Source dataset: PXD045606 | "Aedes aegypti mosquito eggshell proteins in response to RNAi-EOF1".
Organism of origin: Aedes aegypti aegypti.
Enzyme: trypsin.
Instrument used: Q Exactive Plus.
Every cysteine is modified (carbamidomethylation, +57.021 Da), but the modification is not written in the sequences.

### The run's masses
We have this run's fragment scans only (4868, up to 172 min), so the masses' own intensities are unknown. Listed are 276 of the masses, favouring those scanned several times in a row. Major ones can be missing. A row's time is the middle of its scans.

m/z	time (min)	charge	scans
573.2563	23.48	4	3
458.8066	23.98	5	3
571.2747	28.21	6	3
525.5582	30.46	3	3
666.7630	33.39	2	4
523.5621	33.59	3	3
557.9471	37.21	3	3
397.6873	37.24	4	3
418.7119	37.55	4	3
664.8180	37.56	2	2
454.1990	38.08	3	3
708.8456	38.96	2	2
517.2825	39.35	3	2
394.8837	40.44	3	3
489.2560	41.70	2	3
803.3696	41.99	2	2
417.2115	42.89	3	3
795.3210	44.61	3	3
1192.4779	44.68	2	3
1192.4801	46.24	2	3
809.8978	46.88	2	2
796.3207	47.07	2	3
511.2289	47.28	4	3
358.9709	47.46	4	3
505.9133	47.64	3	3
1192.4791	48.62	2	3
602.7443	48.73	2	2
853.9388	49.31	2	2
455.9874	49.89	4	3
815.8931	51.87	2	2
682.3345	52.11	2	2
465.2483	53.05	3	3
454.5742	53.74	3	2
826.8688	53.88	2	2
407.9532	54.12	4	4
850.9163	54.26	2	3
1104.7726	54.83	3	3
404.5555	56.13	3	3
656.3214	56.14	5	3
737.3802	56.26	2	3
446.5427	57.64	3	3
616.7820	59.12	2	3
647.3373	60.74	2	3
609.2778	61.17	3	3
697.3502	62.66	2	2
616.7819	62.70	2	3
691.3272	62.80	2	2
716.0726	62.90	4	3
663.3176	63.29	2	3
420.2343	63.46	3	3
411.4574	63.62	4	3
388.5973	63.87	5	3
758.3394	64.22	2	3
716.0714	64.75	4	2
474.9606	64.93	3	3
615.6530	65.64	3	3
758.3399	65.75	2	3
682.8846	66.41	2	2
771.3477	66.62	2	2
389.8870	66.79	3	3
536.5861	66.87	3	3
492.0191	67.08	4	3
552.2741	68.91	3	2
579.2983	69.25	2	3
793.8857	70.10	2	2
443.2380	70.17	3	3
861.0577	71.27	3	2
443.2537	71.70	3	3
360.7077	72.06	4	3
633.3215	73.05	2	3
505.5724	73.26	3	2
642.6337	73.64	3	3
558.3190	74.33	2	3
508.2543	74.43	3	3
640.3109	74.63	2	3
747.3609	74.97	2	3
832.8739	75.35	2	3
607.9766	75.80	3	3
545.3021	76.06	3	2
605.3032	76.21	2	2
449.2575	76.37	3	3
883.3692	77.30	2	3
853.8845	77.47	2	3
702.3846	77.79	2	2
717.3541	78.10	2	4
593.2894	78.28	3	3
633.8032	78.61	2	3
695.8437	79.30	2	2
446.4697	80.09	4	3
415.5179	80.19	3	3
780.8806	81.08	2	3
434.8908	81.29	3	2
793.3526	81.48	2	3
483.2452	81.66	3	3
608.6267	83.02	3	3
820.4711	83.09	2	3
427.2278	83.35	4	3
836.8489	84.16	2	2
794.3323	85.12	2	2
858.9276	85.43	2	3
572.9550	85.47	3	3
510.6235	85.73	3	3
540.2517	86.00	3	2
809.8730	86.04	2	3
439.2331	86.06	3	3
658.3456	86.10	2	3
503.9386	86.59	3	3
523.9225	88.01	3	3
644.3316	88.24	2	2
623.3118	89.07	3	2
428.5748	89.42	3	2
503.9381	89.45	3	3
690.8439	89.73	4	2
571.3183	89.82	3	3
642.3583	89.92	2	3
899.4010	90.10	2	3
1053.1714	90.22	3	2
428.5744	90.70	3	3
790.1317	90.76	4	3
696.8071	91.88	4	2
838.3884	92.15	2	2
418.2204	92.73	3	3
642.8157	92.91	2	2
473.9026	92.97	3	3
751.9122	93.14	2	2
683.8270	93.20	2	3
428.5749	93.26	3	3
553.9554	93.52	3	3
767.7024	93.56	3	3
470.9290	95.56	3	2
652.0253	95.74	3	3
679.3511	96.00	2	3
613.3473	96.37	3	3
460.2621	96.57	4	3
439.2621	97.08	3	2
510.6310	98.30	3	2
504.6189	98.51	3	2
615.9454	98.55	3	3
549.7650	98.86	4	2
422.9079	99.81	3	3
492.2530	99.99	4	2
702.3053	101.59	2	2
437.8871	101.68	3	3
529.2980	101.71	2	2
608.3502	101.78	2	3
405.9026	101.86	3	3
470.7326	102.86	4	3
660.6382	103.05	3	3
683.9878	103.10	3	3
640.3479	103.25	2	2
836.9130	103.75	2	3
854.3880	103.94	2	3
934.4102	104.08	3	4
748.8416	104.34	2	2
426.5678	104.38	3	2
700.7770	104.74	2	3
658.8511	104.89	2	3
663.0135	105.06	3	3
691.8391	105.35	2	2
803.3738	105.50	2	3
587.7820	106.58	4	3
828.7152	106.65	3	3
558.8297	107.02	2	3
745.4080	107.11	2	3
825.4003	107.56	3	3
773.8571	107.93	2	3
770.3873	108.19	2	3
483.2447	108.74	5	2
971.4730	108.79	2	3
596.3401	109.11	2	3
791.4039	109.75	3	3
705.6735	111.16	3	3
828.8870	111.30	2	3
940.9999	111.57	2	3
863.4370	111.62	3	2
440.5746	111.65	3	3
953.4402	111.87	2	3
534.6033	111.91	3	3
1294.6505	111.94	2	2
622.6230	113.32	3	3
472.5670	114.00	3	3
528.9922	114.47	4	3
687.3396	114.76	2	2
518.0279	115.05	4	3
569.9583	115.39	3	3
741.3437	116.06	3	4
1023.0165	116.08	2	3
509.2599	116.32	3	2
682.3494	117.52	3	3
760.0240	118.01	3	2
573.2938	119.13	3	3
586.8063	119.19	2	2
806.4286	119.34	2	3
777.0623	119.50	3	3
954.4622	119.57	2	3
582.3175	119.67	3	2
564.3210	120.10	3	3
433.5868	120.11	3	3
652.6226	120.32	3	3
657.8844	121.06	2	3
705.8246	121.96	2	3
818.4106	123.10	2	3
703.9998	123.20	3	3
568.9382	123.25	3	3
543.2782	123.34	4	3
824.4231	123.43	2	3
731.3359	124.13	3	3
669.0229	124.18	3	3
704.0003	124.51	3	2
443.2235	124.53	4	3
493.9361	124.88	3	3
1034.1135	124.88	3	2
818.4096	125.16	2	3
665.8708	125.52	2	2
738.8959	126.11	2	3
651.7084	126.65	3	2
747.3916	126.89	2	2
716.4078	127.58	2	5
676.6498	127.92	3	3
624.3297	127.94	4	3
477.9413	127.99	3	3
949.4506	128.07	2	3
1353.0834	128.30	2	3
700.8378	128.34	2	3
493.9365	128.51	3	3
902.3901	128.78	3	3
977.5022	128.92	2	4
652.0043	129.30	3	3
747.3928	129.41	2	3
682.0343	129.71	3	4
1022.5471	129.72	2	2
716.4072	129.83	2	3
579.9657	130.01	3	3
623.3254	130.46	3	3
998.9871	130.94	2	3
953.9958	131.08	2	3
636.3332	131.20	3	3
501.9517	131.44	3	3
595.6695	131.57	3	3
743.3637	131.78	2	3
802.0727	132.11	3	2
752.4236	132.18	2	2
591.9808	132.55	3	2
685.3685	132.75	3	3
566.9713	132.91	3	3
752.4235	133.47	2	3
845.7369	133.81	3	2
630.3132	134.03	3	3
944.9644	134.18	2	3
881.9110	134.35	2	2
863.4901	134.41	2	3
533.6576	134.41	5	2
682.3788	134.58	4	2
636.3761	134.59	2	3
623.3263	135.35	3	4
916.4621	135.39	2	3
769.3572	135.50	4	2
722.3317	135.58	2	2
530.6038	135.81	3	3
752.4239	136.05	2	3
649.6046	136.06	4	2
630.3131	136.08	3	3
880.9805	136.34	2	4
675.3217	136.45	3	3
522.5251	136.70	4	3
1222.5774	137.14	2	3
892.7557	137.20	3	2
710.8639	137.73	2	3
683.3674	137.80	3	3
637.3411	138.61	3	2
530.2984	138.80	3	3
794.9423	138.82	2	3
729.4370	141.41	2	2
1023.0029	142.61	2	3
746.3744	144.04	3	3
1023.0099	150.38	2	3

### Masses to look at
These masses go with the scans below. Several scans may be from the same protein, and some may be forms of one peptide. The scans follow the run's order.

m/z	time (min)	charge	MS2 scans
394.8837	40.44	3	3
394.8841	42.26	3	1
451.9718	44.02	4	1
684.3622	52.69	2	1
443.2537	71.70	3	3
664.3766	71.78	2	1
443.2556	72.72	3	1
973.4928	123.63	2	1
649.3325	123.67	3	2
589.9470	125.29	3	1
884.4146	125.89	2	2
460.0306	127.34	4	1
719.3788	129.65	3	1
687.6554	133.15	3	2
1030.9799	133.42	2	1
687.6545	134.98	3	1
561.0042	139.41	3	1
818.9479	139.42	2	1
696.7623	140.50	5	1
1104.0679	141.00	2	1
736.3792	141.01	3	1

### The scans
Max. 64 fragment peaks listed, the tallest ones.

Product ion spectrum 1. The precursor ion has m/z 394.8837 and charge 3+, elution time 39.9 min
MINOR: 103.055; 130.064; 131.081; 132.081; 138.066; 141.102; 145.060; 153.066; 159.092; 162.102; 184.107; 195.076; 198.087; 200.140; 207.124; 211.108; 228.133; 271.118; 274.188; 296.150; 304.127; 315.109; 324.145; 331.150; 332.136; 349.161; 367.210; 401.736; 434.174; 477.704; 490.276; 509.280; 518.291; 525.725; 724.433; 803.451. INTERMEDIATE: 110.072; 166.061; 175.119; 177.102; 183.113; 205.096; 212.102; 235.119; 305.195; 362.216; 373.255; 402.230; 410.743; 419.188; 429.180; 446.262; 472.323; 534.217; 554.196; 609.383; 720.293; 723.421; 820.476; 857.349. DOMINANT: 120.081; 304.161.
Peak annotations: 110.072: imm. H | 120.081: imm. F | 145.060: int. GS | 175.119: y(1) | 177.102: a(2) | 184.107: int. PN-CO | 205.096: b(2) | 212.102: int. PN | 274.188: y(2) | 305.195: y(5)(2+) | 349.161: int. PNH | 362.216: y(6)(2+) | 373.255: y(3) | 402.230: y(7)-NH3(2+) | 410.743: y(7)(2+) | 446.262: y(8)(2+) | 472.323: y(4) | 509.280: y(10)-H2O(2+) | 518.291: y(10)(2+) | 609.383: y(5) | 723.421: y(6) | 803.451: y(7)-NH3 | 820.476: y(7)
Top hit: FGSAPNHVVVR
Conf.: almost certain, 99%
Protein: AAEL013492-PA (PPO5, Q16IZ1)

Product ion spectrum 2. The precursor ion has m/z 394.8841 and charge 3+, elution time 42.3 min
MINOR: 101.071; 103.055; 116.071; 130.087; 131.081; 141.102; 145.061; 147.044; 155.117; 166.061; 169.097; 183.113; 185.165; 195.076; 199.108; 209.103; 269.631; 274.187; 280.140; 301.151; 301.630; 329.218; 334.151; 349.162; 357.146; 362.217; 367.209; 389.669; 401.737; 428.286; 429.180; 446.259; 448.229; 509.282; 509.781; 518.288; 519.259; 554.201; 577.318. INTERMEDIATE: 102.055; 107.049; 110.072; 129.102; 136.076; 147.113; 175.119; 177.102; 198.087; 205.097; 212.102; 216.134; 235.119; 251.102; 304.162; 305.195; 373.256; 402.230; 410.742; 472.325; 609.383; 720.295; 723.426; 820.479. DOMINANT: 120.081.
The same precursor as scan 1, but 2 min later. Recurring here: scan 1's y(5), y(5)(2+), y(6), y(6)(2+), y(7), y(7)(2+), y(8)(2+) and y(10)(2+).
Peak annotations: 110.072: imm. H | 120.081: imm. F | 141.102: int. AP-CO | 145.061: int. GS | 169.097: int. AP | 175.119: y(1) | 177.102: a(2) | 205.097: b(2) | 212.102: int. PN | 274.187: y(2) | 305.195: y(5)(2+) | 349.162: int. PNH | 362.217: y(6)(2+) | 373.256: y(3) | 402.230: y(7)-NH3(2+) | 410.742: y(7)(2+) | 446.259: y(8)(2+) | 448.229: int. PNHV | 472.325: y(4) | 509.282: y(10)-H2O(2+) | 518.288: y(10)(2+) | 609.383: y(5) | 723.426: y(6) | 820.479: y(7)
Top hit: FGSAPNHVVVR
Conf.: almost certain, 99%
Protein: AAEL013492-PA (PPO5, Q16IZ1)

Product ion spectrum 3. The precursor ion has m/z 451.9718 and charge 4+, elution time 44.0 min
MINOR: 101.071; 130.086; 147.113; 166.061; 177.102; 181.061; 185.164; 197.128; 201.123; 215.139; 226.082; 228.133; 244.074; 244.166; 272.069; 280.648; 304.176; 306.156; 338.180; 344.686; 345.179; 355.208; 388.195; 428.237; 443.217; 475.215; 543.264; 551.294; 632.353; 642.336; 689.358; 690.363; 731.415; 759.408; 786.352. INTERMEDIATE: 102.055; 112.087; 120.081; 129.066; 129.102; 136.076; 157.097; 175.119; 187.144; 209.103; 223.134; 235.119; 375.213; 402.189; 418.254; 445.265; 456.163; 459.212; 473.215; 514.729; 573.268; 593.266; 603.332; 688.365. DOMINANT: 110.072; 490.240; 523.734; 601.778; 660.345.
Peak annotations: 102.055: imm. E | 112.087: imm. R-NH3 | 120.081: imm. F | 129.102: int. GV-CO | 157.097: int. GV | 175.119: y(1) | 223.134: y(3)(2+) | 280.648: y(4)(2+) | 304.176: b(2) | 375.213: b(3) | 402.189: y(6)(2+) | 428.237: y(3)-NH3 | 445.265: y(3) | 459.212: y(7)(2+) | 473.215: b(4)-NH3 | 490.240: b(4) | 514.729: y(8)-H2O(2+) | 523.734: y(8)(2+) | 543.264: y(4)-NH3 | 573.268: y(9)(2+) | 593.266: y(10)-NH3(2+) | 601.778: y(10)(2+) | 632.353: a(6) | 642.336: b(6)-H2O | 660.345: b(6) | 731.415: a(7) | 759.408: b(7) | 786.352: y(6)-NH3
Top hit: RFADIGVENNEDNRR
Conf.: almost certain, 99%
Protein: Fructose-bisphosphate aldolase (AaeL_AAEL005766, A0A1S4FBJ6)

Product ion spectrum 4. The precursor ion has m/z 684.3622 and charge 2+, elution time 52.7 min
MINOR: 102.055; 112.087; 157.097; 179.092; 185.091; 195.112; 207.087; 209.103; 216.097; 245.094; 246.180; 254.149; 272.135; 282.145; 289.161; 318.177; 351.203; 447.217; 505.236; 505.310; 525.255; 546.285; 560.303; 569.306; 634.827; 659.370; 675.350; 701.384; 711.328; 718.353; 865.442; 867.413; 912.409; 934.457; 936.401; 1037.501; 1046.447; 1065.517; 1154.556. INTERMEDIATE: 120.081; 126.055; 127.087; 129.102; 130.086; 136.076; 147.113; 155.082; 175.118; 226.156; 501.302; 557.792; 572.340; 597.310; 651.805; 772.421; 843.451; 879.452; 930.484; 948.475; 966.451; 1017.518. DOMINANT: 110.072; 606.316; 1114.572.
Peak annotations: 102.055: imm. E | 127.087: int. GP-CO | 129.102: a(2) | 130.086: y(1)-NH3 | 147.113: y(1) | 155.082: int. GP | 157.097: b(2) | 185.091: int. PS | 195.112: int. PP | 226.156: a(3) | 246.180: y(2) | 254.149: b(3) | 282.145: int. PPS | 351.203: b(4) | 501.302: y(5) | 557.792: y(12)(2+) | 572.340: y(6) | 597.310: y(13)-H2O(2+) | 606.316: y(13)(2+) | 634.827: y(14)(2+) | 675.350: prec-H2O(2+) | 701.384: y(7) | 772.421: y(8) | 843.451: y(9) | 867.413: b(10) | 930.484: y(10) | 1017.518: y(11) | 1114.572: y(12)
Top hit: VGPPSSAAEAPSAVK
Conf.: almost certain, 99%
Protein: AAEL005069-PA (AaeL_AAEL005069, A0A1S4F9K0)

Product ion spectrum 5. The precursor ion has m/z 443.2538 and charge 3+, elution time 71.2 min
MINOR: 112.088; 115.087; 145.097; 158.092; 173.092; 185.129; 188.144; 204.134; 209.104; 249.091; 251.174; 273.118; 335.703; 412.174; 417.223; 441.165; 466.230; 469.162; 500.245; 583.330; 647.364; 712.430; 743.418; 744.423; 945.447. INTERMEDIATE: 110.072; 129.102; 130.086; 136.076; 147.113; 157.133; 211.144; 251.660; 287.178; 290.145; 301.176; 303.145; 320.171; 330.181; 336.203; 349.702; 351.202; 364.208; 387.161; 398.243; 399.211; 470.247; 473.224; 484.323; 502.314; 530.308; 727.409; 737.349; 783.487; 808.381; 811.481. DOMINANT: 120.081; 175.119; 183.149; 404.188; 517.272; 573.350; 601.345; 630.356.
Peak annotations: 112.088: imm. R-NH3 | 136.076: imm. Y | 158.092: y(1)-NH3 | 175.119: y(1) | 183.149: int. PL-CO | 211.144: int. PL | 273.118: y(2)-NH3 | 290.145: y(2) | 301.176: b(5)(2+) | 303.145: b(2)-NH3 | 320.171: b(2) | 349.702: b(6)(2+) | 364.208: y(6)(2+) | 387.161: y(3)-NH3 | 399.211: b(3)-H2O | 404.188: y(3) | 417.223: b(3) | 500.245: y(4)-NH3 | 502.314: a(4) | 517.272: y(4) | 530.308: b(4) | 573.350: a(5) | 583.330: b(5)-H2O | 601.345: b(5) | 630.356: y(5) | 727.409: y(6) | 783.487: a(7) | 811.481: b(7)
Top hit: YRPLAPIINDR
Conf.: almost certain, 99%
Protein: AAEL013492-PA (PPO5, Q16IZ1)
Looks chimeric with: AIVVHAGVDDFGK (3+, m/z 443.24): 147.113: y(1) | 185.129: b(2) | 204.134: y(2) | 351.202: y(3) | 466.230: y(4) | 737.349: y(7) | 808.381: y(8) | 945.447: y(9)

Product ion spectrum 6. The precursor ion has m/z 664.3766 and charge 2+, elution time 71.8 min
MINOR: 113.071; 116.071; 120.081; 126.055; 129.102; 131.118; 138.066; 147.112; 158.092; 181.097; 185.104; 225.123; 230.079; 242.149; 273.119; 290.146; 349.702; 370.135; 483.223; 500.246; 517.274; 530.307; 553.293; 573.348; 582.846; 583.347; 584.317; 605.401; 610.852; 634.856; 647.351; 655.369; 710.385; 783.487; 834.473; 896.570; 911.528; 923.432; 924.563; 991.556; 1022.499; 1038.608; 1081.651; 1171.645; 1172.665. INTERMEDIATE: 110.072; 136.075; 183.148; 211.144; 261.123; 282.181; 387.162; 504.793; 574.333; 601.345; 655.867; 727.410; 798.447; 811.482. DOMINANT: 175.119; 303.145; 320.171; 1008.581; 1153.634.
Same neutral mass as scan 5, at another charge. Recurring here: scan 5's b(4), b(5), b(6)(2+), b(7), y(1), y(2), y(4) and y(6).
Peak annotations: 136.075: imm. Y | 158.092: y(1)-NH3 | 175.119: y(1) | 183.148: int. PL-CO | 211.144: int. PL | 230.079: int. ND | 273.119: y(2)-NH3 | 282.181: int. PLA | 290.146: y(2) | 303.145: b(2)-NH3 | 320.171: b(2) | 349.702: b(6)(2+) | 387.162: y(3)-NH3 | 500.246: y(4)-NH3 | 504.793: y(9)(2+) | 517.274: y(4) | 530.307: b(4) | 573.348: a(5) | 574.333: y(10)-NH3(2+) | 582.846: y(10)(2+) | 584.317: b(5)-NH3 | 601.345: b(5) | 605.401: int. PLAPII | 655.369: prec-H2O(2+) | 655.867: prec-NH3(2+) | 710.385: y(6)-NH3 | 727.410: y(6) | 783.487: a(7) | 798.447: y(7) | 811.482: b(7) | 896.570: a(8) | 911.528: y(8) | 924.563: b(8) | 991.556: y(9)-NH3 | 1008.581: y(9) | 1038.608: b(9) | 1153.634: b(10)
Top hit: YRPLAPIINDR
Conf.: almost certain, 99%
Protein: AAEL013492-PA (PPO5, Q16IZ1)

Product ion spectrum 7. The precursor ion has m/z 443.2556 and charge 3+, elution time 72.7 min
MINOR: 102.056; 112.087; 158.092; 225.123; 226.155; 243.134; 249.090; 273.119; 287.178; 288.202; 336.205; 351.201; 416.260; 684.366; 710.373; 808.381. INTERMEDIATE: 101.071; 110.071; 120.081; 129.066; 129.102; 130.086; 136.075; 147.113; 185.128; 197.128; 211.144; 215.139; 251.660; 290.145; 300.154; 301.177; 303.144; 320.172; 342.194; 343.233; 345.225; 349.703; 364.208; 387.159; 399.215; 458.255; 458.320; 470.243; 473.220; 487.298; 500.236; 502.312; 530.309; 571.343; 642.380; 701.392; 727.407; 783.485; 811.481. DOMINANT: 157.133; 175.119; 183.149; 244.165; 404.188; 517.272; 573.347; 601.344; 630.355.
Same precursor as scan 5, but 2 min later. The peaks in common include scan 5's b(7), y(1), y(2), y(3), y(4), y(5), y(6) and y(6)(2+).
Peak annotations: 112.087: imm. R-NH3 | 136.075: imm. Y | 157.133: int. LA-CO | 158.092: y(1)-NH3 | 175.119: y(1) | 183.149: int. PL-CO | 185.128: int. LA | 211.144: int. PL | 273.119: y(2)-NH3 | 290.145: y(2) | 301.177: b(5)(2+) | 303.144: b(2)-NH3 | 320.172: b(2) | 349.703: b(6)(2+) | 364.208: y(6)(2+) | 387.159: y(3)-NH3 | 399.215: b(3)-H2O | 404.188: y(3) | 502.312: a(4) | 517.272: y(4) | 530.309: b(4) | 573.347: a(5) | 601.344: b(5) | 630.355: y(5) | 727.407: y(6) | 783.485: a(7) | 811.481: b(7)
Top hit: YRPLAPIINDR
Conf.: almost certain, 99%
Protein: AAEL013492-PA (PPO5, Q16IZ1)

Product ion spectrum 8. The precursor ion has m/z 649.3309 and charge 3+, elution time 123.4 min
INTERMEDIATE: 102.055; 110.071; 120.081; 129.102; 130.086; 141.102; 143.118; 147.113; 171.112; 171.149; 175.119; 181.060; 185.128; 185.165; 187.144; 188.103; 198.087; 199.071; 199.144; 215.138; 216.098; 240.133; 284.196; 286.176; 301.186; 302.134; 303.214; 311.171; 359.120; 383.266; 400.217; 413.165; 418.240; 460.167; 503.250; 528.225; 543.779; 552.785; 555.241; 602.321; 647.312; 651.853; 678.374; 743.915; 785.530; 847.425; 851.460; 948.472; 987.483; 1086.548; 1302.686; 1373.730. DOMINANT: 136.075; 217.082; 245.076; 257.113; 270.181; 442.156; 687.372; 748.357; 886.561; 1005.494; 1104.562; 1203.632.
Peak annotations: 102.055: imm. E | 129.102: y(1)-H2O | 130.086: y(1)-NH3 | 143.118: int. AV-CO | 147.113: y(1) | 171.112: int. AV | 171.149: int. VV-CO | 185.128: int. IA | 187.144: int. TI-CO | 188.103: int. NT-CO | 198.087: int. NT-H2O | 199.144: int. VV | 215.138: int. TI | 216.098: int. NT | 217.082: a(2) | 245.076: b(2) | 270.181: int. AVV | 284.196: int. IAV | 286.176: int. TIA | 303.214: y(2) | 359.120: b(3) | 383.266: int. IAVV | 400.217: int. NTIA | 418.240: y(3) | 442.156: b(4)-H2O | 460.167: b(4) | 503.250: y(9)(2+) | 543.779: y(10)-H2O(2+) | 552.785: y(10)(2+) | 555.241: b(5)-H2O | 602.321: y(11)(2+) | 647.312: y(5) | 651.853: y(12)(2+) | 687.372: y(13)(2+) | 743.915: y(14)(2+) | 748.357: y(6) | 847.425: y(7) | 851.460: y(16)(2+) | 948.472: y(8) | 987.483: y(9)-H2O | 1005.494: y(9) | 1086.548: y(10)-H2O | 1104.562: y(10) | 1203.632: y(11) | 1373.730: y(13)
Top hit: DENTIAVVVGTVTNDDRK
Conf.: almost certain, 99%
Protein: Large ribosomal subunit protein eL18 (RpL18, Q1HR62)

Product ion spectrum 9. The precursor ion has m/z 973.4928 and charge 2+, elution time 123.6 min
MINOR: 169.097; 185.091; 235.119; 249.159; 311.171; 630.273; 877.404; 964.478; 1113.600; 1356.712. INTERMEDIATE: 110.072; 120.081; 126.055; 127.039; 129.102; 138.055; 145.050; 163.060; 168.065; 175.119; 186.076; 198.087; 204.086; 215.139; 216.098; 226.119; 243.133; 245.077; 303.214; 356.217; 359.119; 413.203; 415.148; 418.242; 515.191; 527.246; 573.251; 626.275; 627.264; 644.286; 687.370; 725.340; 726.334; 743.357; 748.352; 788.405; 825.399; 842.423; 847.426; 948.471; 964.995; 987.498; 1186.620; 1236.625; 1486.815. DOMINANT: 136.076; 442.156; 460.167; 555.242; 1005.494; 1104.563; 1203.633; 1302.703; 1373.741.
The same neutral mass as scan 8, in a different charge state and at about the same time. Shared peaks include that scan's y(6), y(7), y(8), y(9), y(10), y(11), y(13) and y(13)(2+).
Peak annotations: 129.102: y(1)-H2O | 198.087: int. NT-H2O | 215.139: int. TI | 216.098: int. NT | 245.077: b(2) | 303.214: y(2) | 359.119: b(3) | 418.242: y(3) | 442.156: b(4)-H2O | 460.167: b(4) | 555.242: b(5)-H2O | 573.251: b(5) | 626.275: b(6)-H2O | 627.264: b(6)-NH3 | 644.286: b(6) | 687.370: y(13)(2+) | 725.340: b(7)-H2O | 726.334: b(7)-NH3 | 743.357: b(7) | 748.352: y(6) | 825.399: b(8)-NH3 | 842.423: b(8) | 847.426: y(7) | 948.471: y(8) | 1005.494: y(9) | 1104.563: y(10) | 1203.633: y(11) | 1302.703: y(12) | 1356.712: y(13)-NH3 | 1373.741: y(13) | 1486.815: y(14)
Top hit: DENTIAVVVGTVTNDDRK
Conf.: almost certain, 99%
Protein: Large ribosomal subunit protein eL18 (RpL18, Q1HR62)

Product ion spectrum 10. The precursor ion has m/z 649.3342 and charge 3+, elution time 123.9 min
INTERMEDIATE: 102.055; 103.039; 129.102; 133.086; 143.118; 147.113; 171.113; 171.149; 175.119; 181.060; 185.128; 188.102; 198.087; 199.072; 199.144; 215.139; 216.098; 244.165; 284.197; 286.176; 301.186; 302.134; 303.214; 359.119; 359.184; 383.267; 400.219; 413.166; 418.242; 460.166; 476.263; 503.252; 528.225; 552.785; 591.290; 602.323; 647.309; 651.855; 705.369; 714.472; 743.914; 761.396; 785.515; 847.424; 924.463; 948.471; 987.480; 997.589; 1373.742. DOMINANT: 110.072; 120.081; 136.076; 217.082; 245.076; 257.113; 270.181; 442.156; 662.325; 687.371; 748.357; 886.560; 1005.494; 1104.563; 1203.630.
The same neutral mass as scan 9, in a different charge state and at about the same time. The peaks in common include that scan's y(6), y(7), y(8), y(9), y(10), y(11), y(13) and y(13)(2+).
Peak annotations: 102.055: imm. E | 129.102: y(1)-H2O | 143.118: int. AV-CO | 147.113: y(1) | 171.113: int. AV | 171.149: int. VV-CO | 185.128: int. IA | 188.102: int. NT-CO | 198.087: int. NT-H2O | 199.144: int. VV | 215.139: int. TI | 216.098: int. NT | 217.082: a(2) | 245.076: b(2) | 270.181: int. AVV | 284.197: int. IAV | 286.176: int. TIA | 303.214: y(2) | 359.119: b(3) | 383.267: int. IAVV | 400.219: int. NTIA | 418.242: y(3) | 442.156: b(4)-H2O | 460.166: b(4) | 503.252: y(9)(2+) | 552.785: y(10)(2+) | 602.323: y(11)(2+) | 647.309: y(5) | 651.855: y(12)(2+) | 687.371: y(13)(2+) | 743.914: y(14)(2+) | 748.357: y(6) | 847.424: y(7) | 924.463: b(9)-NH3 | 948.471: y(8) | 987.480: y(9)-H2O | 1005.494: y(9) | 1104.563: y(10) | 1203.630: y(11) | 1373.742: y(13)
Top hit: DENTIAVVVGTVTNDDRK
Conf.: almost certain, 99%
Protein: Large ribosomal subunit protein eL18 (RpL18, Q1HR62)

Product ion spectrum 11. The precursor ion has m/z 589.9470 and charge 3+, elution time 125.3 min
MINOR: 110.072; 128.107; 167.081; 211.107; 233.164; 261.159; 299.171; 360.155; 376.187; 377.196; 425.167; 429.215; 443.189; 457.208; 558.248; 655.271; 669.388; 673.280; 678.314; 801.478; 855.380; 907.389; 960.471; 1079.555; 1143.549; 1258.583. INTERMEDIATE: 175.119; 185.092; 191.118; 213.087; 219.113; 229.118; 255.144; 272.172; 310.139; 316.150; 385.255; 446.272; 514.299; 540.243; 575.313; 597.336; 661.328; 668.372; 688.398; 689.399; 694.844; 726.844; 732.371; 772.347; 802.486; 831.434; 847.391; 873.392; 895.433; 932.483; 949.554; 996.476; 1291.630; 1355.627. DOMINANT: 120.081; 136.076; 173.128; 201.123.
Peak annotations: 120.081: imm. F | 136.076: imm. Y | 173.128: a(2) | 175.119: y(1) | 185.092: int. DP-CO | 201.123: b(2) | 213.087: int. DP | 255.144: y(2)-NH3 | 272.172: y(2) | 310.139: int. DPP | 316.150: b(3) | 360.155: int. PDF | 385.255: y(3) | 425.167: int. DPPD | 457.208: int. PPDF | 514.299: y(4) | 597.336: y(5)-CH4SO | 661.328: y(5) | 668.372: y(6)-CH4SO | 678.314: y(11)(2+) | 694.844: y(12)-CH4SO(2+) | 726.844: y(12)(2+) | 732.371: y(6) | 772.347: b(7) | 831.434: y(7)-CH4SO | 855.380: b(8)-H2O | 873.392: b(8) | 895.433: y(7) | 932.483: y(8)-CH4SO | 996.476: y(8) | 1079.555: y(9)-CH4SO | 1143.549: y(9) | 1258.583: y(10) | 1291.630: y(11)-CH4SO | 1355.627: y(11)
Top hit: SIDPPDFTYAM(+15.99)EIPR
Conf.: almost certain, 99%
Protein: AAEL013492-PA (PPO5, Q16IZ1)
Looks chimeric with: EVFLIEGITR (2+, m/z 588.83): 229.118: b(2) | 376.187: b(3) | 446.272: y(4) | 575.313: y(5) | 688.398: y(6) | 801.478: y(7)

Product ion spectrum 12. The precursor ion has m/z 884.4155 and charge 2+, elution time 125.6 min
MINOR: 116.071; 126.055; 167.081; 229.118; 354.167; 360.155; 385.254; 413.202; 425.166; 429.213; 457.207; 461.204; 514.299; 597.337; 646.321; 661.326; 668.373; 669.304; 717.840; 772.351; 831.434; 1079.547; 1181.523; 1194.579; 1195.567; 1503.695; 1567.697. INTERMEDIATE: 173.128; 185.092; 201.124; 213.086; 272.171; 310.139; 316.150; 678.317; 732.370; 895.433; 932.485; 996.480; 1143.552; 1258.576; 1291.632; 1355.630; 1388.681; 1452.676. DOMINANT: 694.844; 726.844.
The same neutral mass as scan 11, in a different charge state and at about the same time. Recurring here: that scan's y(6), y(7), y(8), y(9), y(10), y(11), y(11)(2+) and y(12)(2+).
Peak annotations: 173.128: a(2) | 185.092: int. DP-CO | 201.124: b(2) | 213.086: int. DP | 229.118: int. ID | 272.171: y(2) | 310.139: int. DPP | 316.150: b(3) | 360.155: int. PDF | 385.254: y(3) | 413.202: b(4) | 425.166: int. DPPD | 457.207: int. PPDF | 461.204: int. PDFT | 514.299: y(4) | 597.337: y(5)-CH4SO | 646.321: y(11)-CH4SO(2+) | 668.373: y(6)-CH4SO | 678.317: y(11)(2+) | 694.844: y(12)-CH4SO(2+) | 717.840: y(12)-H2O(2+) | 726.844: y(12)(2+) | 732.370: y(6) | 772.351: b(7) | 831.434: y(7)-CH4SO | 895.433: y(7) | 932.485: y(8)-CH4SO | 996.480: y(8) | 1079.547: y(9)-CH4SO | 1143.552: y(9) | 1194.579: y(10)-CH4SO | 1258.576: y(10) | 1291.632: y(11)-CH4SO | 1355.630: y(11) | 1388.681: y(12)-CH4SO | 1452.676: y(12) | 1567.697: y(13)
Top hit: SIDPPDFTYAM(+15.99)EIPR
Conf.: almost certain, 99%
Protein: AAEL013492-PA (PPO5, Q16IZ1)

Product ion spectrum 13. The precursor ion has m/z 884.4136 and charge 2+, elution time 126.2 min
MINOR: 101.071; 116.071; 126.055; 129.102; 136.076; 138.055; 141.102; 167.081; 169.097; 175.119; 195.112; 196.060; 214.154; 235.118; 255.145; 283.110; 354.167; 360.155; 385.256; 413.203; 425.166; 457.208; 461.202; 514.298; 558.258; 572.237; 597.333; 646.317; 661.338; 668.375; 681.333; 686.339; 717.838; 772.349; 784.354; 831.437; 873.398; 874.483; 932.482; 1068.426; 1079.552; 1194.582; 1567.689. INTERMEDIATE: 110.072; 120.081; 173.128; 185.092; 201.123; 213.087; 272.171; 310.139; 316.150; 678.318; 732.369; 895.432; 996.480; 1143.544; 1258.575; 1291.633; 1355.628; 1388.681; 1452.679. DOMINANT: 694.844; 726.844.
Same precursor as scan 12. Recurring here: that scan's y(7), y(8), y(9), y(10), y(11), y(11)(2+), y(12) and y(12)(2+).
Peak annotations: 120.081: imm. F | 136.076: imm. Y | 173.128: a(2) | 175.119: y(1) | 185.092: int. DP-CO | 195.112: int. PP | 201.123: b(2) | 213.087: int. DP | 255.145: y(2)-NH3 | 272.171: y(2) | 310.139: int. DPP | 316.150: b(3) | 360.155: int. PDF | 385.256: y(3) | 413.203: b(4) | 425.166: int. DPPD | 457.208: int. PPDF | 461.202: int. PDFT | 514.298: y(4) | 558.258: int. PPDFT | 597.333: y(5)-CH4SO | 646.317: y(11)-CH4SO(2+) | 661.338: y(5) | 668.375: y(6)-CH4SO | 678.318: y(11)(2+) | 694.844: y(12)-CH4SO(2+) | 717.838: y(12)-H2O(2+) | 726.844: y(12)(2+) | 732.369: y(6) | 772.349: b(7) | 784.354: y(13)(2+) | 831.437: y(7)-CH4SO | 873.398: b(8) | 895.432: y(7) | 932.482: y(8)-CH4SO | 996.480: y(8) | 1079.552: y(9)-CH4SO | 1143.544: y(9) | 1194.582: y(10)-CH4SO | 1258.575: y(10) | 1291.633: y(11)-CH4SO | 1355.628: y(11) | 1388.681: y(12)-CH4SO | 1452.679: y(12)
Top hit: SIDPPDFTYAM(+15.99)EIPR
Conf.: almost certain, 99%
Protein: AAEL013492-PA (PPO5, Q16IZ1)

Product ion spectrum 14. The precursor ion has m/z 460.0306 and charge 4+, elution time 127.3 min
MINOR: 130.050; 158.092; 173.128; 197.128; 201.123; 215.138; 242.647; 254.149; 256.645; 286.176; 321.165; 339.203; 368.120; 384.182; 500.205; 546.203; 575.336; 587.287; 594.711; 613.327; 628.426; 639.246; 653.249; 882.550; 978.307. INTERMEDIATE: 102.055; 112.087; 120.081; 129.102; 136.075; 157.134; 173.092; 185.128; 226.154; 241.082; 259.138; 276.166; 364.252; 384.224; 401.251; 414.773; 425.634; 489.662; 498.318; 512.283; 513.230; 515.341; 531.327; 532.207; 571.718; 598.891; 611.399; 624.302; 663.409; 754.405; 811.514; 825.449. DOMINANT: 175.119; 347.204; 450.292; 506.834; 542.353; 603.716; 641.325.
Peak annotations: 102.055: imm. E | 112.087: imm. R-NH3 | 157.134: int. IA-CO | 158.092: y(1)-NH3 | 173.092: int. AT | 173.128: int. TV-CO | 175.119: y(1) | 185.128: int. IA | 201.123: int. TV | 226.154: b(2) | 256.645: b(5)(2+) | 286.176: int. LAT | 321.165: b(6)(2+) | 364.252: y(6)(2+) | 384.224: b(4) | 414.773: y(7)(2+) | 450.292: y(8)(2+) | 498.318: y(4)-NH3 | 506.834: y(9)(2+) | 512.283: b(5) | 513.230: int. PSAQE | 515.341: y(4) | 542.353: y(10)(2+) | 598.891: y(11)(2+) | 611.399: y(5)-NH3 | 613.327: a(6) | 624.302: b(6)-NH3 | 628.426: y(5) | 641.325: b(6) | 663.409: y(12)(2+) | 754.405: b(7) | 811.514: y(7)-NH3 | 825.449: b(8) | 882.550: y(8)-NH3
Top hit: KPSAQEIALATVLALRR
Conf.: almost certain, 99%
Protein: Fructose-bisphosphate aldolase (AaeL_AAEL005766, A0A1S4FBJ6)

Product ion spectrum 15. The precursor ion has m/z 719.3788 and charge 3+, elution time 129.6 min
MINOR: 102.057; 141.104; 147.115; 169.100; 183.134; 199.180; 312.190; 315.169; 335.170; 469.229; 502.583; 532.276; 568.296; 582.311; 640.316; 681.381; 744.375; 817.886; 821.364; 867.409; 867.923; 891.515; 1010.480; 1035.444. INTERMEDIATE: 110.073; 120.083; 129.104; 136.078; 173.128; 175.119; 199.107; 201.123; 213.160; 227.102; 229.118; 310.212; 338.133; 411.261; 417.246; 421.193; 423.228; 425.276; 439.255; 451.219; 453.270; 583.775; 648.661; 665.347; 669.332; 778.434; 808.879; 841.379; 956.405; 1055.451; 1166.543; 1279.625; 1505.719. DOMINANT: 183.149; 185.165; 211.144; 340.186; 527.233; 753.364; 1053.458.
Peak annotations: 110.073: imm. H | 175.119: y(1) | 183.149: int. PI-CO | 185.165: a(2) | 199.107: int. EP-CO | 201.123: int. VE-CO | 211.144: int. PI | 213.160: b(2) | 227.102: int. EP | 229.118: int. VE | 310.212: b(3) | 335.170: y(5)(2+) | 340.186: int. PEI | 417.246: y(3) | 421.193: y(7)(2+) | 439.255: int. PIVE | 453.270: int. PEIL | 469.229: int. EPEI | 527.233: y(9)(2+) | 532.276: y(4) | 583.775: y(10)(2+) | 640.316: y(11)(2+) | 648.661: y(17)(3+) | 665.347: int. PIVEPE | 669.332: y(5) | 753.364: y(13)(2+) | 808.879: y(14)-H2O(2+) | 817.886: y(14)(2+) | 841.379: y(7) | 956.405: y(8) | 1035.444: y(9)-H2O | 1053.458: y(9) | 1166.543: y(10) | 1279.625: y(11) | 1505.719: y(13)
Top hit: IVPIVEPEILPDGDHDLER
Conf.: almost certain, 99%
Protein: Fructose-bisphosphate aldolase (AaeL_AAEL005766, A0A1S4FBJ6)

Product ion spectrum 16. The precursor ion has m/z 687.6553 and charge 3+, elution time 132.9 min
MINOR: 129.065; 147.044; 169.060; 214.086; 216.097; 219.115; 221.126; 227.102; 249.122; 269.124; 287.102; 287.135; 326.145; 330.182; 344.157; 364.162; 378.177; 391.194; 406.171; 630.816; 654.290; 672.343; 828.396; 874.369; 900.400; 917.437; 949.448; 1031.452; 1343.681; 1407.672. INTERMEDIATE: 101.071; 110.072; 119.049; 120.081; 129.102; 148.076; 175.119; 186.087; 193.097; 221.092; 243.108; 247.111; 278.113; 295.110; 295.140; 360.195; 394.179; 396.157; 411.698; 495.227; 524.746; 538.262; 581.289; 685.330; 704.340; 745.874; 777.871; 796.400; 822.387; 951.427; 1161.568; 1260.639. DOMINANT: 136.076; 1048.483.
Peak annotations: 101.071: imm. Q | 110.072: imm. H | 120.081: imm. F | 136.076: imm. Y | 175.119: y(1) | 186.087: int. GQ | 193.097: a(2) | 219.115: int. M(+15.99)V-CO | 221.092: b(2) | 221.126: int. TF-CO | 227.102: int. PE | 243.108: int. GGQ | 247.111: int. M(+15.99)V | 249.122: int. TF | 269.124: int. GQT-H2O | 278.113: b(3) | 287.135: int. GQT | 295.110: int. FM(+15.99) | 344.157: int. GGQT | 360.195: int. M(+15.99)VL | 364.162: int. PEH | 378.177: a(4) | 391.194: y(3) | 394.179: int. FM(+15.99)V | 396.157: int. TFM(+15.99) | 406.171: b(4) | 411.698: y(6)(2+) | 495.227: int. TFM(+15.99)V | 524.746: y(8)(2+) | 538.262: y(4) | 581.289: y(9)(2+) | 630.816: y(10)(2+) | 654.290: b(6) | 672.343: y(11)-CH4SO(2+) | 685.330: y(5) | 704.340: y(11)(2+) | 745.874: y(12)-CH4SO(2+) | 777.871: y(12)(2+) | 796.400: y(13)-CH4SO(2+) | 822.387: y(6) | 828.396: y(13)(2+) | 949.448: y(16)(2+) | 951.427: y(7) | 1031.452: y(8)-NH3 | 1048.483: y(8) | 1161.568: y(9) | 1260.639: y(10) | 1343.681: y(11)-CH4SO | 1407.672: y(11)
Top hit: YGGQTFM(+15.99)VLPEHFFTDR
Conf.: almost certain, 99%
Protein: AAEL013492-PA (PPO5, Q16IZ1)

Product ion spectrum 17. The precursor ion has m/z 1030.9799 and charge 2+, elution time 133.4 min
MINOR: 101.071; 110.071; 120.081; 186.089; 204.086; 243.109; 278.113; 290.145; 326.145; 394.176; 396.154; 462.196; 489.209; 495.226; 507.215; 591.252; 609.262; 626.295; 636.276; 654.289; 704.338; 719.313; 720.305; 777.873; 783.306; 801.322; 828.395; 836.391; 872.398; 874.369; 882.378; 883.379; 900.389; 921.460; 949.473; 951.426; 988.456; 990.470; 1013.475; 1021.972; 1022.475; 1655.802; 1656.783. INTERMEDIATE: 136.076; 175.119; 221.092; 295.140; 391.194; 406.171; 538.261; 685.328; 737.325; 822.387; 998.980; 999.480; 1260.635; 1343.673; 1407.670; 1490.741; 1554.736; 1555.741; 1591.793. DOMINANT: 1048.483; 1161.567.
Same neutral mass as scan 16, at another charge. The peaks in common include scan 16's y(7), y(8), y(9), y(10), y(11), y(11)(2+), y(12)(2+) and y(13)(2+).
Peak annotations: 101.071: imm. Q | 110.071: imm. H | 120.081: imm. F | 136.076: imm. Y | 175.119: y(1) | 186.089: int. GQ | 221.092: b(2) | 243.109: int. GGQ | 278.113: b(3) | 290.145: y(2) | 391.194: y(3) | 394.176: int. FM(+15.99)V | 406.171: b(4) | 489.209: b(5)-H2O | 495.226: int. TFM(+15.99)V | 507.215: b(5) | 538.261: y(4) | 626.295: a(6) | 636.276: b(6)-H2O | 654.289: b(6) | 685.328: y(5) | 704.338: y(11)(2+) | 737.325: b(7)-CH4SO | 777.873: y(12)(2+) | 783.306: b(7)-H2O | 801.322: b(7) | 822.387: y(6) | 828.395: y(13)(2+) | 836.391: b(8)-CH4SO | 872.398: a(8) | 882.378: b(8)-H2O | 883.379: b(8)-H2O M+1 | 900.389: b(8) | 949.473: b(9)-CH4SO | 951.426: y(7) | 998.980: prec-CH4SO(2+) | 999.480: prec-CH4SO(2+) M+1 | 1013.475: b(9) | 1021.972: prec-H2O(2+) | 1022.475: prec-H2O(2+) M+1 | 1048.483: y(8) | 1161.567: y(9) | 1260.635: y(10) | 1343.673: y(11)-CH4SO | 1407.670: y(11) | 1490.741: y(12)-CH4SO | 1554.736: y(12) | 1555.741: y(12) M+1 | 1591.793: y(13)-CH4SO
Top hit: YGGQTFM(+15.99)VLPEHFFTDR
Conf.: almost certain, 99%
Protein: AAEL013492-PA (PPO5, Q16IZ1)

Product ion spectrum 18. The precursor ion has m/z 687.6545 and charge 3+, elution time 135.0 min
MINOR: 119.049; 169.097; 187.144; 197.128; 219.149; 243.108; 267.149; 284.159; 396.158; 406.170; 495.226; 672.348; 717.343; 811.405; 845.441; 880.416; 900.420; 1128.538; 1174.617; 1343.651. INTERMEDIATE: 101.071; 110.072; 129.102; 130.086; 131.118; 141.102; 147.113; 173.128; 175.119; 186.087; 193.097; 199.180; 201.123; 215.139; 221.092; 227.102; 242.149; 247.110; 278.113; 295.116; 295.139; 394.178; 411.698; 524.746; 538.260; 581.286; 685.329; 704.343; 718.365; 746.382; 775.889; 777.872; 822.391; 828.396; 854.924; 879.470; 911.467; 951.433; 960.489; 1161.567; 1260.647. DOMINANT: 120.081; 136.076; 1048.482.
The same precursor as scan 16, but 2 min later. Shared peaks include that scan's y(8), y(8)(2+), y(9), y(9)(2+), y(10), y(11)(2+), y(12)(2+) and y(13)(2+).
Peak annotations: 101.071: imm. Q | 110.072: imm. H | 120.081: imm. F | 136.076: imm. Y | 175.119: y(1) | 186.087: int. GQ | 193.097: a(2) | 221.092: b(2) | 227.102: int. PE | 243.108: int. GGQ | 247.110: int. M(+15.99)V | 278.113: b(3) | 394.178: int. FM(+15.99)V | 396.158: int. TFM(+15.99) | 406.170: b(4) | 411.698: y(6)(2+) | 495.226: int. TFM(+15.99)V | 524.746: y(8)(2+) | 538.260: y(4) | 581.286: y(9)(2+) | 685.329: y(5) | 704.343: y(11)(2+) | 777.872: y(12)(2+) | 822.391: y(6) | 828.396: y(13)(2+) | 951.433: y(7) | 1048.482: y(8) | 1161.567: y(9) | 1260.647: y(10)
Top hit: YGGQTFM(+15.99)VLPEHFFTDR
Conf.: almost certain, 99%
Protein: AAEL013492-PA (PPO5, Q16IZ1)

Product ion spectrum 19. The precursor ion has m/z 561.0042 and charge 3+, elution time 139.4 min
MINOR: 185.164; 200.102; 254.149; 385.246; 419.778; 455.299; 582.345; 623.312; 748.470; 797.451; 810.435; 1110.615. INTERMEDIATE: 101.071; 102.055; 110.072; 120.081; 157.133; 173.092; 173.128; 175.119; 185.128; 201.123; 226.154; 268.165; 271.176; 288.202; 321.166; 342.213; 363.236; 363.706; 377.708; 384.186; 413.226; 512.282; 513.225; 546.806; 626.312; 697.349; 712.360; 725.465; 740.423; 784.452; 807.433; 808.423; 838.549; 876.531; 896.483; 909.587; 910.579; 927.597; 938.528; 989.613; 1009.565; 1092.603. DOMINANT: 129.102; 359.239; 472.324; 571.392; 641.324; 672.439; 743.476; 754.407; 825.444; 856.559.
Relative to scan 14, this peptide measures about 156.10 Da lighter. The peaks in common include scan 14's b(2), b(5), b(6), b(6)(2+), b(7), b(8) and y(1). Shifted by that mass: scan 14's y(4) to 359.239 (y(3) here), y(5) to 472.324 (y(4) here).
Peak annotations: 101.071: imm. Q | 102.055: imm. E | 157.133: int. IA-CO | 173.092: int. AT | 173.128: int. TV-CO | 175.119: y(1) | 185.128: int. IA | 200.102: int. AQ | 201.123: int. TV | 226.154: b(2) | 271.176: y(2)-NH3 | 288.202: y(2) | 321.166: b(6)(2+) | 342.213: y(3)-NH3 | 359.239: y(3) | 363.236: y(7)-H2O(2+) | 377.708: b(7)(2+) | 384.186: int. PSAQ | 385.246: int. LATV | 413.226: b(8)(2+) | 419.778: y(8)-H2O(2+) | 455.299: y(4)-NH3 | 472.324: y(4) | 512.282: b(5) | 546.806: b(11)-H2O(2+) | 571.392: y(5) | 623.312: b(6)-H2O | 626.312: int. PSAQEI | 641.324: b(6) | 672.439: y(6) | 725.465: y(7)-H2O | 743.476: y(7) | 754.407: b(7) | 797.451: a(8) | 807.433: b(8)-H2O | 808.423: b(8)-NH3 | 825.444: b(8) | 838.549: y(8)-H2O | 856.559: y(8) | 909.587: y(9)-H2O | 910.579: y(9)-NH3 | 927.597: y(9) | 938.528: b(9) | 1009.565: b(10) | 1092.603: b(11)-H2O | 1110.615: b(11)
Top hit: KPSAQEIALATVLALR
Conf.: almost certain, 99%
Protein: Fructose-bisphosphate aldolase (AaeL_AAEL005766, A0A1S4FBJ6)

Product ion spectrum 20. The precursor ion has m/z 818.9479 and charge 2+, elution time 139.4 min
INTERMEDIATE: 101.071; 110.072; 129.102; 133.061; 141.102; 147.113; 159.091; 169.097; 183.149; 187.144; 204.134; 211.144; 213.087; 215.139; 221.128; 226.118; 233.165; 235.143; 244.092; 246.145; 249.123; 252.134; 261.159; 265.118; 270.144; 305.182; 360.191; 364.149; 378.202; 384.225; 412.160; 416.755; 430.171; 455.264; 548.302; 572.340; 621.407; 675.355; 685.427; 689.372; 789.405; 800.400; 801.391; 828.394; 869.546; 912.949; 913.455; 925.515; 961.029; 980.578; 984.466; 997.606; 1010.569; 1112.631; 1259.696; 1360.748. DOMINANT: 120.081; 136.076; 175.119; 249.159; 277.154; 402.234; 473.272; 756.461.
Peak annotations: 101.071: imm. Q | 120.081: imm. F | 129.102: y(1)-H2O | 136.076: imm. Y | 141.102: int. AP-CO | 147.113: y(1) | 169.097: int. AP | 204.134: y(2) | 221.128: int. TF-CO | 244.092: int. DQ | 249.123: int. TF | 249.159: a(2) | 252.134: int. APT-H2O | 265.118: int. YT | 270.144: int. APT | 277.154: b(2) | 305.182: y(3) | 360.191: b(3)-H2O | 364.149: int. TFD | 378.202: b(3) | 384.225: y(4)-H2O | 402.234: y(4) | 455.264: y(5)-H2O | 473.272: y(5) | 548.302: y(11)-NH3(2+) | 572.340: y(6) | 685.427: y(7) | 756.461: y(8) | 869.546: y(9) | 980.578: y(10)-NH3 | 997.606: y(10) | 1112.631: y(11) | 1259.696: y(12) | 1360.748: y(13)
Top hit: IYTFDQLALVAPTGK
Conf.: almost certain, 99%
Protein: Large ribosomal subunit protein eL18 (RpL18, Q1HR62)

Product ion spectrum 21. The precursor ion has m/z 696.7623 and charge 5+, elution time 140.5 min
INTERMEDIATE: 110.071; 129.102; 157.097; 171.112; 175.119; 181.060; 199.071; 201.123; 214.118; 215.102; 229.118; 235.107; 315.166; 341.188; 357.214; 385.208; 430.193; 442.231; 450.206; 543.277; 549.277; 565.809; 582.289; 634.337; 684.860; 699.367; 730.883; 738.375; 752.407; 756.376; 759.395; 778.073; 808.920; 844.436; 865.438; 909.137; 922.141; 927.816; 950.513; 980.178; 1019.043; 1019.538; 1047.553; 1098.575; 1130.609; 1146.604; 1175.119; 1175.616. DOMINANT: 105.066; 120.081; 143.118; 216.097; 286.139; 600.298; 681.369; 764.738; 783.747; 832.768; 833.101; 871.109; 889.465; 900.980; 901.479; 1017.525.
Peak annotations: 110.071: imm. H | 120.081: imm. F | 129.102: int. GV-CO | 143.118: int. LG-CO | 157.097: int. GV | 171.112: int. LG | 175.119: y(1) | 199.071: b(2)-NH3 | 201.123: int. DL-CO | 214.118: int. GVG | 215.102: int. VD | 216.097: b(2) | 229.118: int. DL | 286.139: int. DLG | 315.166: b(3) | 341.188: y(5)(2+) | 385.208: int. VDLG | 430.193: b(4) | 543.277: b(5) | 565.809: y(9)(2+) | 582.289: b(6)-H2O | 600.298: b(6) | 634.337: y(10)(2+) | 681.369: y(5) | 684.860: y(11)(2+) | 699.367: b(7) | 738.375: b(8)-H2O | 752.407: y(6) | 764.738: y(20)(3+) | 783.747: y(21)(3+) | 808.920: y(13)(2+) | 832.768: y(22)(3+) | 833.101: y(22)(3+) M+1 | 844.436: y(14)(2+) | 871.109: y(23)(3+) | 889.465: y(7) | 900.980: y(15)(2+) | 901.479: y(15)(2+) M+1 | 927.816: y(25)(3+) | 950.513: y(16)(2+) | 1017.525: y(8) | 1019.043: y(17)(2+) | 1019.538: y(17)(2+) M+1 | 1047.553: y(18)(2+) | 1130.609: y(9) | 1146.604: y(20)(2+) | 1175.119: y(21)(2+) | 1175.616: y(21)(2+) M+1
Top hit: SQVDLGVGLDFGPTGHVLATFTHLQHAPFVYR
Conf.: almost certain, 99%
Protein: a variant or close relative of AAEL013492-PA (PPO5, Q16IZ1)

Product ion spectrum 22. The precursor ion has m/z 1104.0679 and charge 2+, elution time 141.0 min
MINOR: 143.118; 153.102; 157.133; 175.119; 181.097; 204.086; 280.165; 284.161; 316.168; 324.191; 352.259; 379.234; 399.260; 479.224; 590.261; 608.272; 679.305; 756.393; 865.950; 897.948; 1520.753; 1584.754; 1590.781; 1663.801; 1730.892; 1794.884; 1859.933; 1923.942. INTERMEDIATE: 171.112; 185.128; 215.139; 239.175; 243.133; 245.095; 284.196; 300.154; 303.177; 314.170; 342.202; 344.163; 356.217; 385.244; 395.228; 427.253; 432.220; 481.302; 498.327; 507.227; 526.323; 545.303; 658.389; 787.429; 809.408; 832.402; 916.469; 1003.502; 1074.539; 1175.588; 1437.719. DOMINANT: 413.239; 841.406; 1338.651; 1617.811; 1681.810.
Peak annotations: 143.118: a(2) | 153.102: b(2)-H2O | 157.133: int. AI-CO | 171.112: b(2) | 175.119: y(1) | 185.128: int. AI | 215.139: int. IE-CO | 243.133: int. IE | 245.095: int. PM(+15.99) | 284.196: b(3) | 303.177: y(2) | 314.170: int. AIE | 344.163: int. PM(+15.99)V | 356.217: int. IEI | 385.244: a(4) | 395.228: b(4)-H2O | 413.239: b(4) | 427.253: int. AIEI | 432.220: y(3) | 498.327: a(5) | 507.227: int. PM(+15.99)VY | 526.323: b(5) | 545.303: y(4) | 608.272: int. PM(+15.99)VYT | 658.389: y(5) | 787.429: y(6) | 809.408: y(14)-CH4SO(2+) | 832.402: y(14)-H2O(2+) | 841.406: y(14)(2+) | 865.950: y(15)-CH4SO(2+) | 897.948: y(15)(2+) | 916.469: y(7) | 1003.502: y(8) | 1074.539: y(9) | 1175.588: y(10) | 1338.651: y(11) | 1437.719: y(12) | 1520.753: y(13)-CH4SO | 1584.754: y(13) | 1617.811: y(14)-CH4SO | 1663.801: y(14)-H2O | 1681.810: y(14) | 1730.892: y(15)-CH4SO | 1794.884: y(15) | 1859.933: y(16)-CH4SO | 1923.942: y(16)
Top hit: VAIEIPM(+15.99)VYTASEELLEQR
Conf.: almost certain, 99%
Protein: a variant or close relative of AAEL013492-PA (PPO5, Q16IZ1)

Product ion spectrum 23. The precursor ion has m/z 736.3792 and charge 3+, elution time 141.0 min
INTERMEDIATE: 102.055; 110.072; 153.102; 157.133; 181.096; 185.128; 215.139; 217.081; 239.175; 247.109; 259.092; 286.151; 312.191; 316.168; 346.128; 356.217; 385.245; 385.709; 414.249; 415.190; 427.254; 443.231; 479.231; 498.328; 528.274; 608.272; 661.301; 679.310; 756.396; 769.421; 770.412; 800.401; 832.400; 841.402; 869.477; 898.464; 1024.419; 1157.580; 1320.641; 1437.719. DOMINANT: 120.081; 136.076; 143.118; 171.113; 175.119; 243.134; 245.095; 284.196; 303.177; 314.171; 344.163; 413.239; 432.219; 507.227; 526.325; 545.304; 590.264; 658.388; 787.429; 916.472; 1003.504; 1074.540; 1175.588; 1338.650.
Same neutral mass as scan 22, in a different charge state and at about the same time. Shared peaks include scan 22's y(6), y(7), y(8), y(9), y(10), y(11), y(12) and y(14)(2+).
Peak annotations: 102.055: imm. E | 136.076: imm. Y | 143.118: a(2) | 153.102: b(2)-H2O | 157.133: int. AI-CO | 171.113: b(2) | 175.119: y(1) | 185.128: int. AI | 215.139: int. IE-CO | 217.081: int. SE | 243.134: int. IE | 245.095: int. PM(+15.99) | 247.109: int. M(+15.99)V | 259.092: int. EE | 284.196: b(3) | 286.151: y(2)-NH3 | 303.177: y(2) | 314.171: int. AIE | 344.163: int. PM(+15.99)V | 356.217: int. IEI | 385.245: a(4) | 385.709: y(6)-NH3(2+) | 413.239: b(4) | 415.190: y(3)-NH3 | 427.254: int. AIEI | 432.219: y(3) | 498.328: a(5) | 507.227: int. PM(+15.99)VY | 526.325: b(5) | 528.274: y(4)-NH3 | 545.304: y(4) | 608.272: int. PM(+15.99)VYT | 658.388: y(5) | 679.310: int. PM(+15.99)VYTA | 769.421: y(6)-H2O | 770.412: b(7) | 787.429: y(6) | 832.400: y(14)-H2O(2+) | 841.402: y(14)(2+) | 869.477: b(8) | 898.464: y(7)-H2O | 916.472: y(7) | 1003.504: y(8) | 1074.540: y(9) | 1157.580: y(10)-H2O | 1175.588: y(10) | 1320.641: y(11)-H2O | 1338.650: y(11) | 1437.719: y(12)
Top hit: VAIEIPM(+15.99)VYTASEELLEQR
Conf.: almost certain, 99%
Protein: a variant or close relative of AAEL013492-PA (PPO5, Q16IZ1)

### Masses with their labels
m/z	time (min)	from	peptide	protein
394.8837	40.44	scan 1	FGSAPNHVVVR	PPO5
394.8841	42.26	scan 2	FGSAPNHVVVR	PPO5
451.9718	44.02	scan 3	RFADIGVENNEDNRR	Fructose-bisphosphate aldolase (A0A1S4FBJ6)
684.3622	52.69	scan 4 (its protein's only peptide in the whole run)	VGPPSSAAEAPSAVK	AAEL005069-PA (A0A1S4F9K0) (rests on one peptide)
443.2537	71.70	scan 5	YRPLAPIINDR	PPO5
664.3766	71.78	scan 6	YRPLAPIINDR	PPO5
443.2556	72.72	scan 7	YRPLAPIINDR	PPO5
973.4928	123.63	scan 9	DENTIAVVVGTVTNDDRK	RpL18
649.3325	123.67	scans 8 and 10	DENTIAVVVGTVTNDDRK	RpL18
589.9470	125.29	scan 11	SIDPPDFTYAM(+15.99)EIPR	PPO5
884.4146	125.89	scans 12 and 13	SIDPPDFTYAM(+15.99)EIPR	PPO5
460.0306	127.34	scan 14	KPSAQEIALATVLALRR	Fructose-bisphosphate aldolase (A0A1S4FBJ6)
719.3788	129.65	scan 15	IVPIVEPEILPDGDHDLER	Fructose-bisphosphate aldolase (A0A1S4FBJ6)
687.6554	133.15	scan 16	YGGQTFM(+15.99)VLPEHFFTDR	PPO5
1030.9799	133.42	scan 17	YGGQTFM(+15.99)VLPEHFFTDR	PPO5
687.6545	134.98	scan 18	YGGQTFM(+15.99)VLPEHFFTDR	PPO5
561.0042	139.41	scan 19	KPSAQEIALATVLALR	Fructose-bisphosphate aldolase (A0A1S4FBJ6)
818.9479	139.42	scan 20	IYTFDQLALVAPTGK	RpL18
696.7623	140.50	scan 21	SQVDLGVGLDFGPTGHVLATFTHLQHAPFVYR	a variant or close relative of PPO5
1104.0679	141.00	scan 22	VAIEIPM(+15.99)VYTASEELLEQR	a variant or close relative of PPO5
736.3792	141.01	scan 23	VAIEIPM(+15.99)VYTASEELLEQR	a variant or close relative of PPO5

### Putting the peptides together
- Scans 1, 2, 5, 6, 7, 11, 12, 13, 16, 17, 18, 21, 22 and 23: 6 peptides of AAEL013492-PA (PPO5, Q16IZ1) or of its close relatives.
- Scans 3, 14, 15 and 19: 4 peptides of Fructose-bisphosphate aldolase (AaeL_AAEL005766, A0A1S4FBJ6). These scans cover residues 43-57, 183-201 and 243-259 of its 364 residues.
- Scans 8, 9, 10 and 20: 2 peptides of Large ribosomal subunit protein eL18 (RpL18, Q1HR62). These scans cover residues 76-93 and 121-135 of its 189 residues.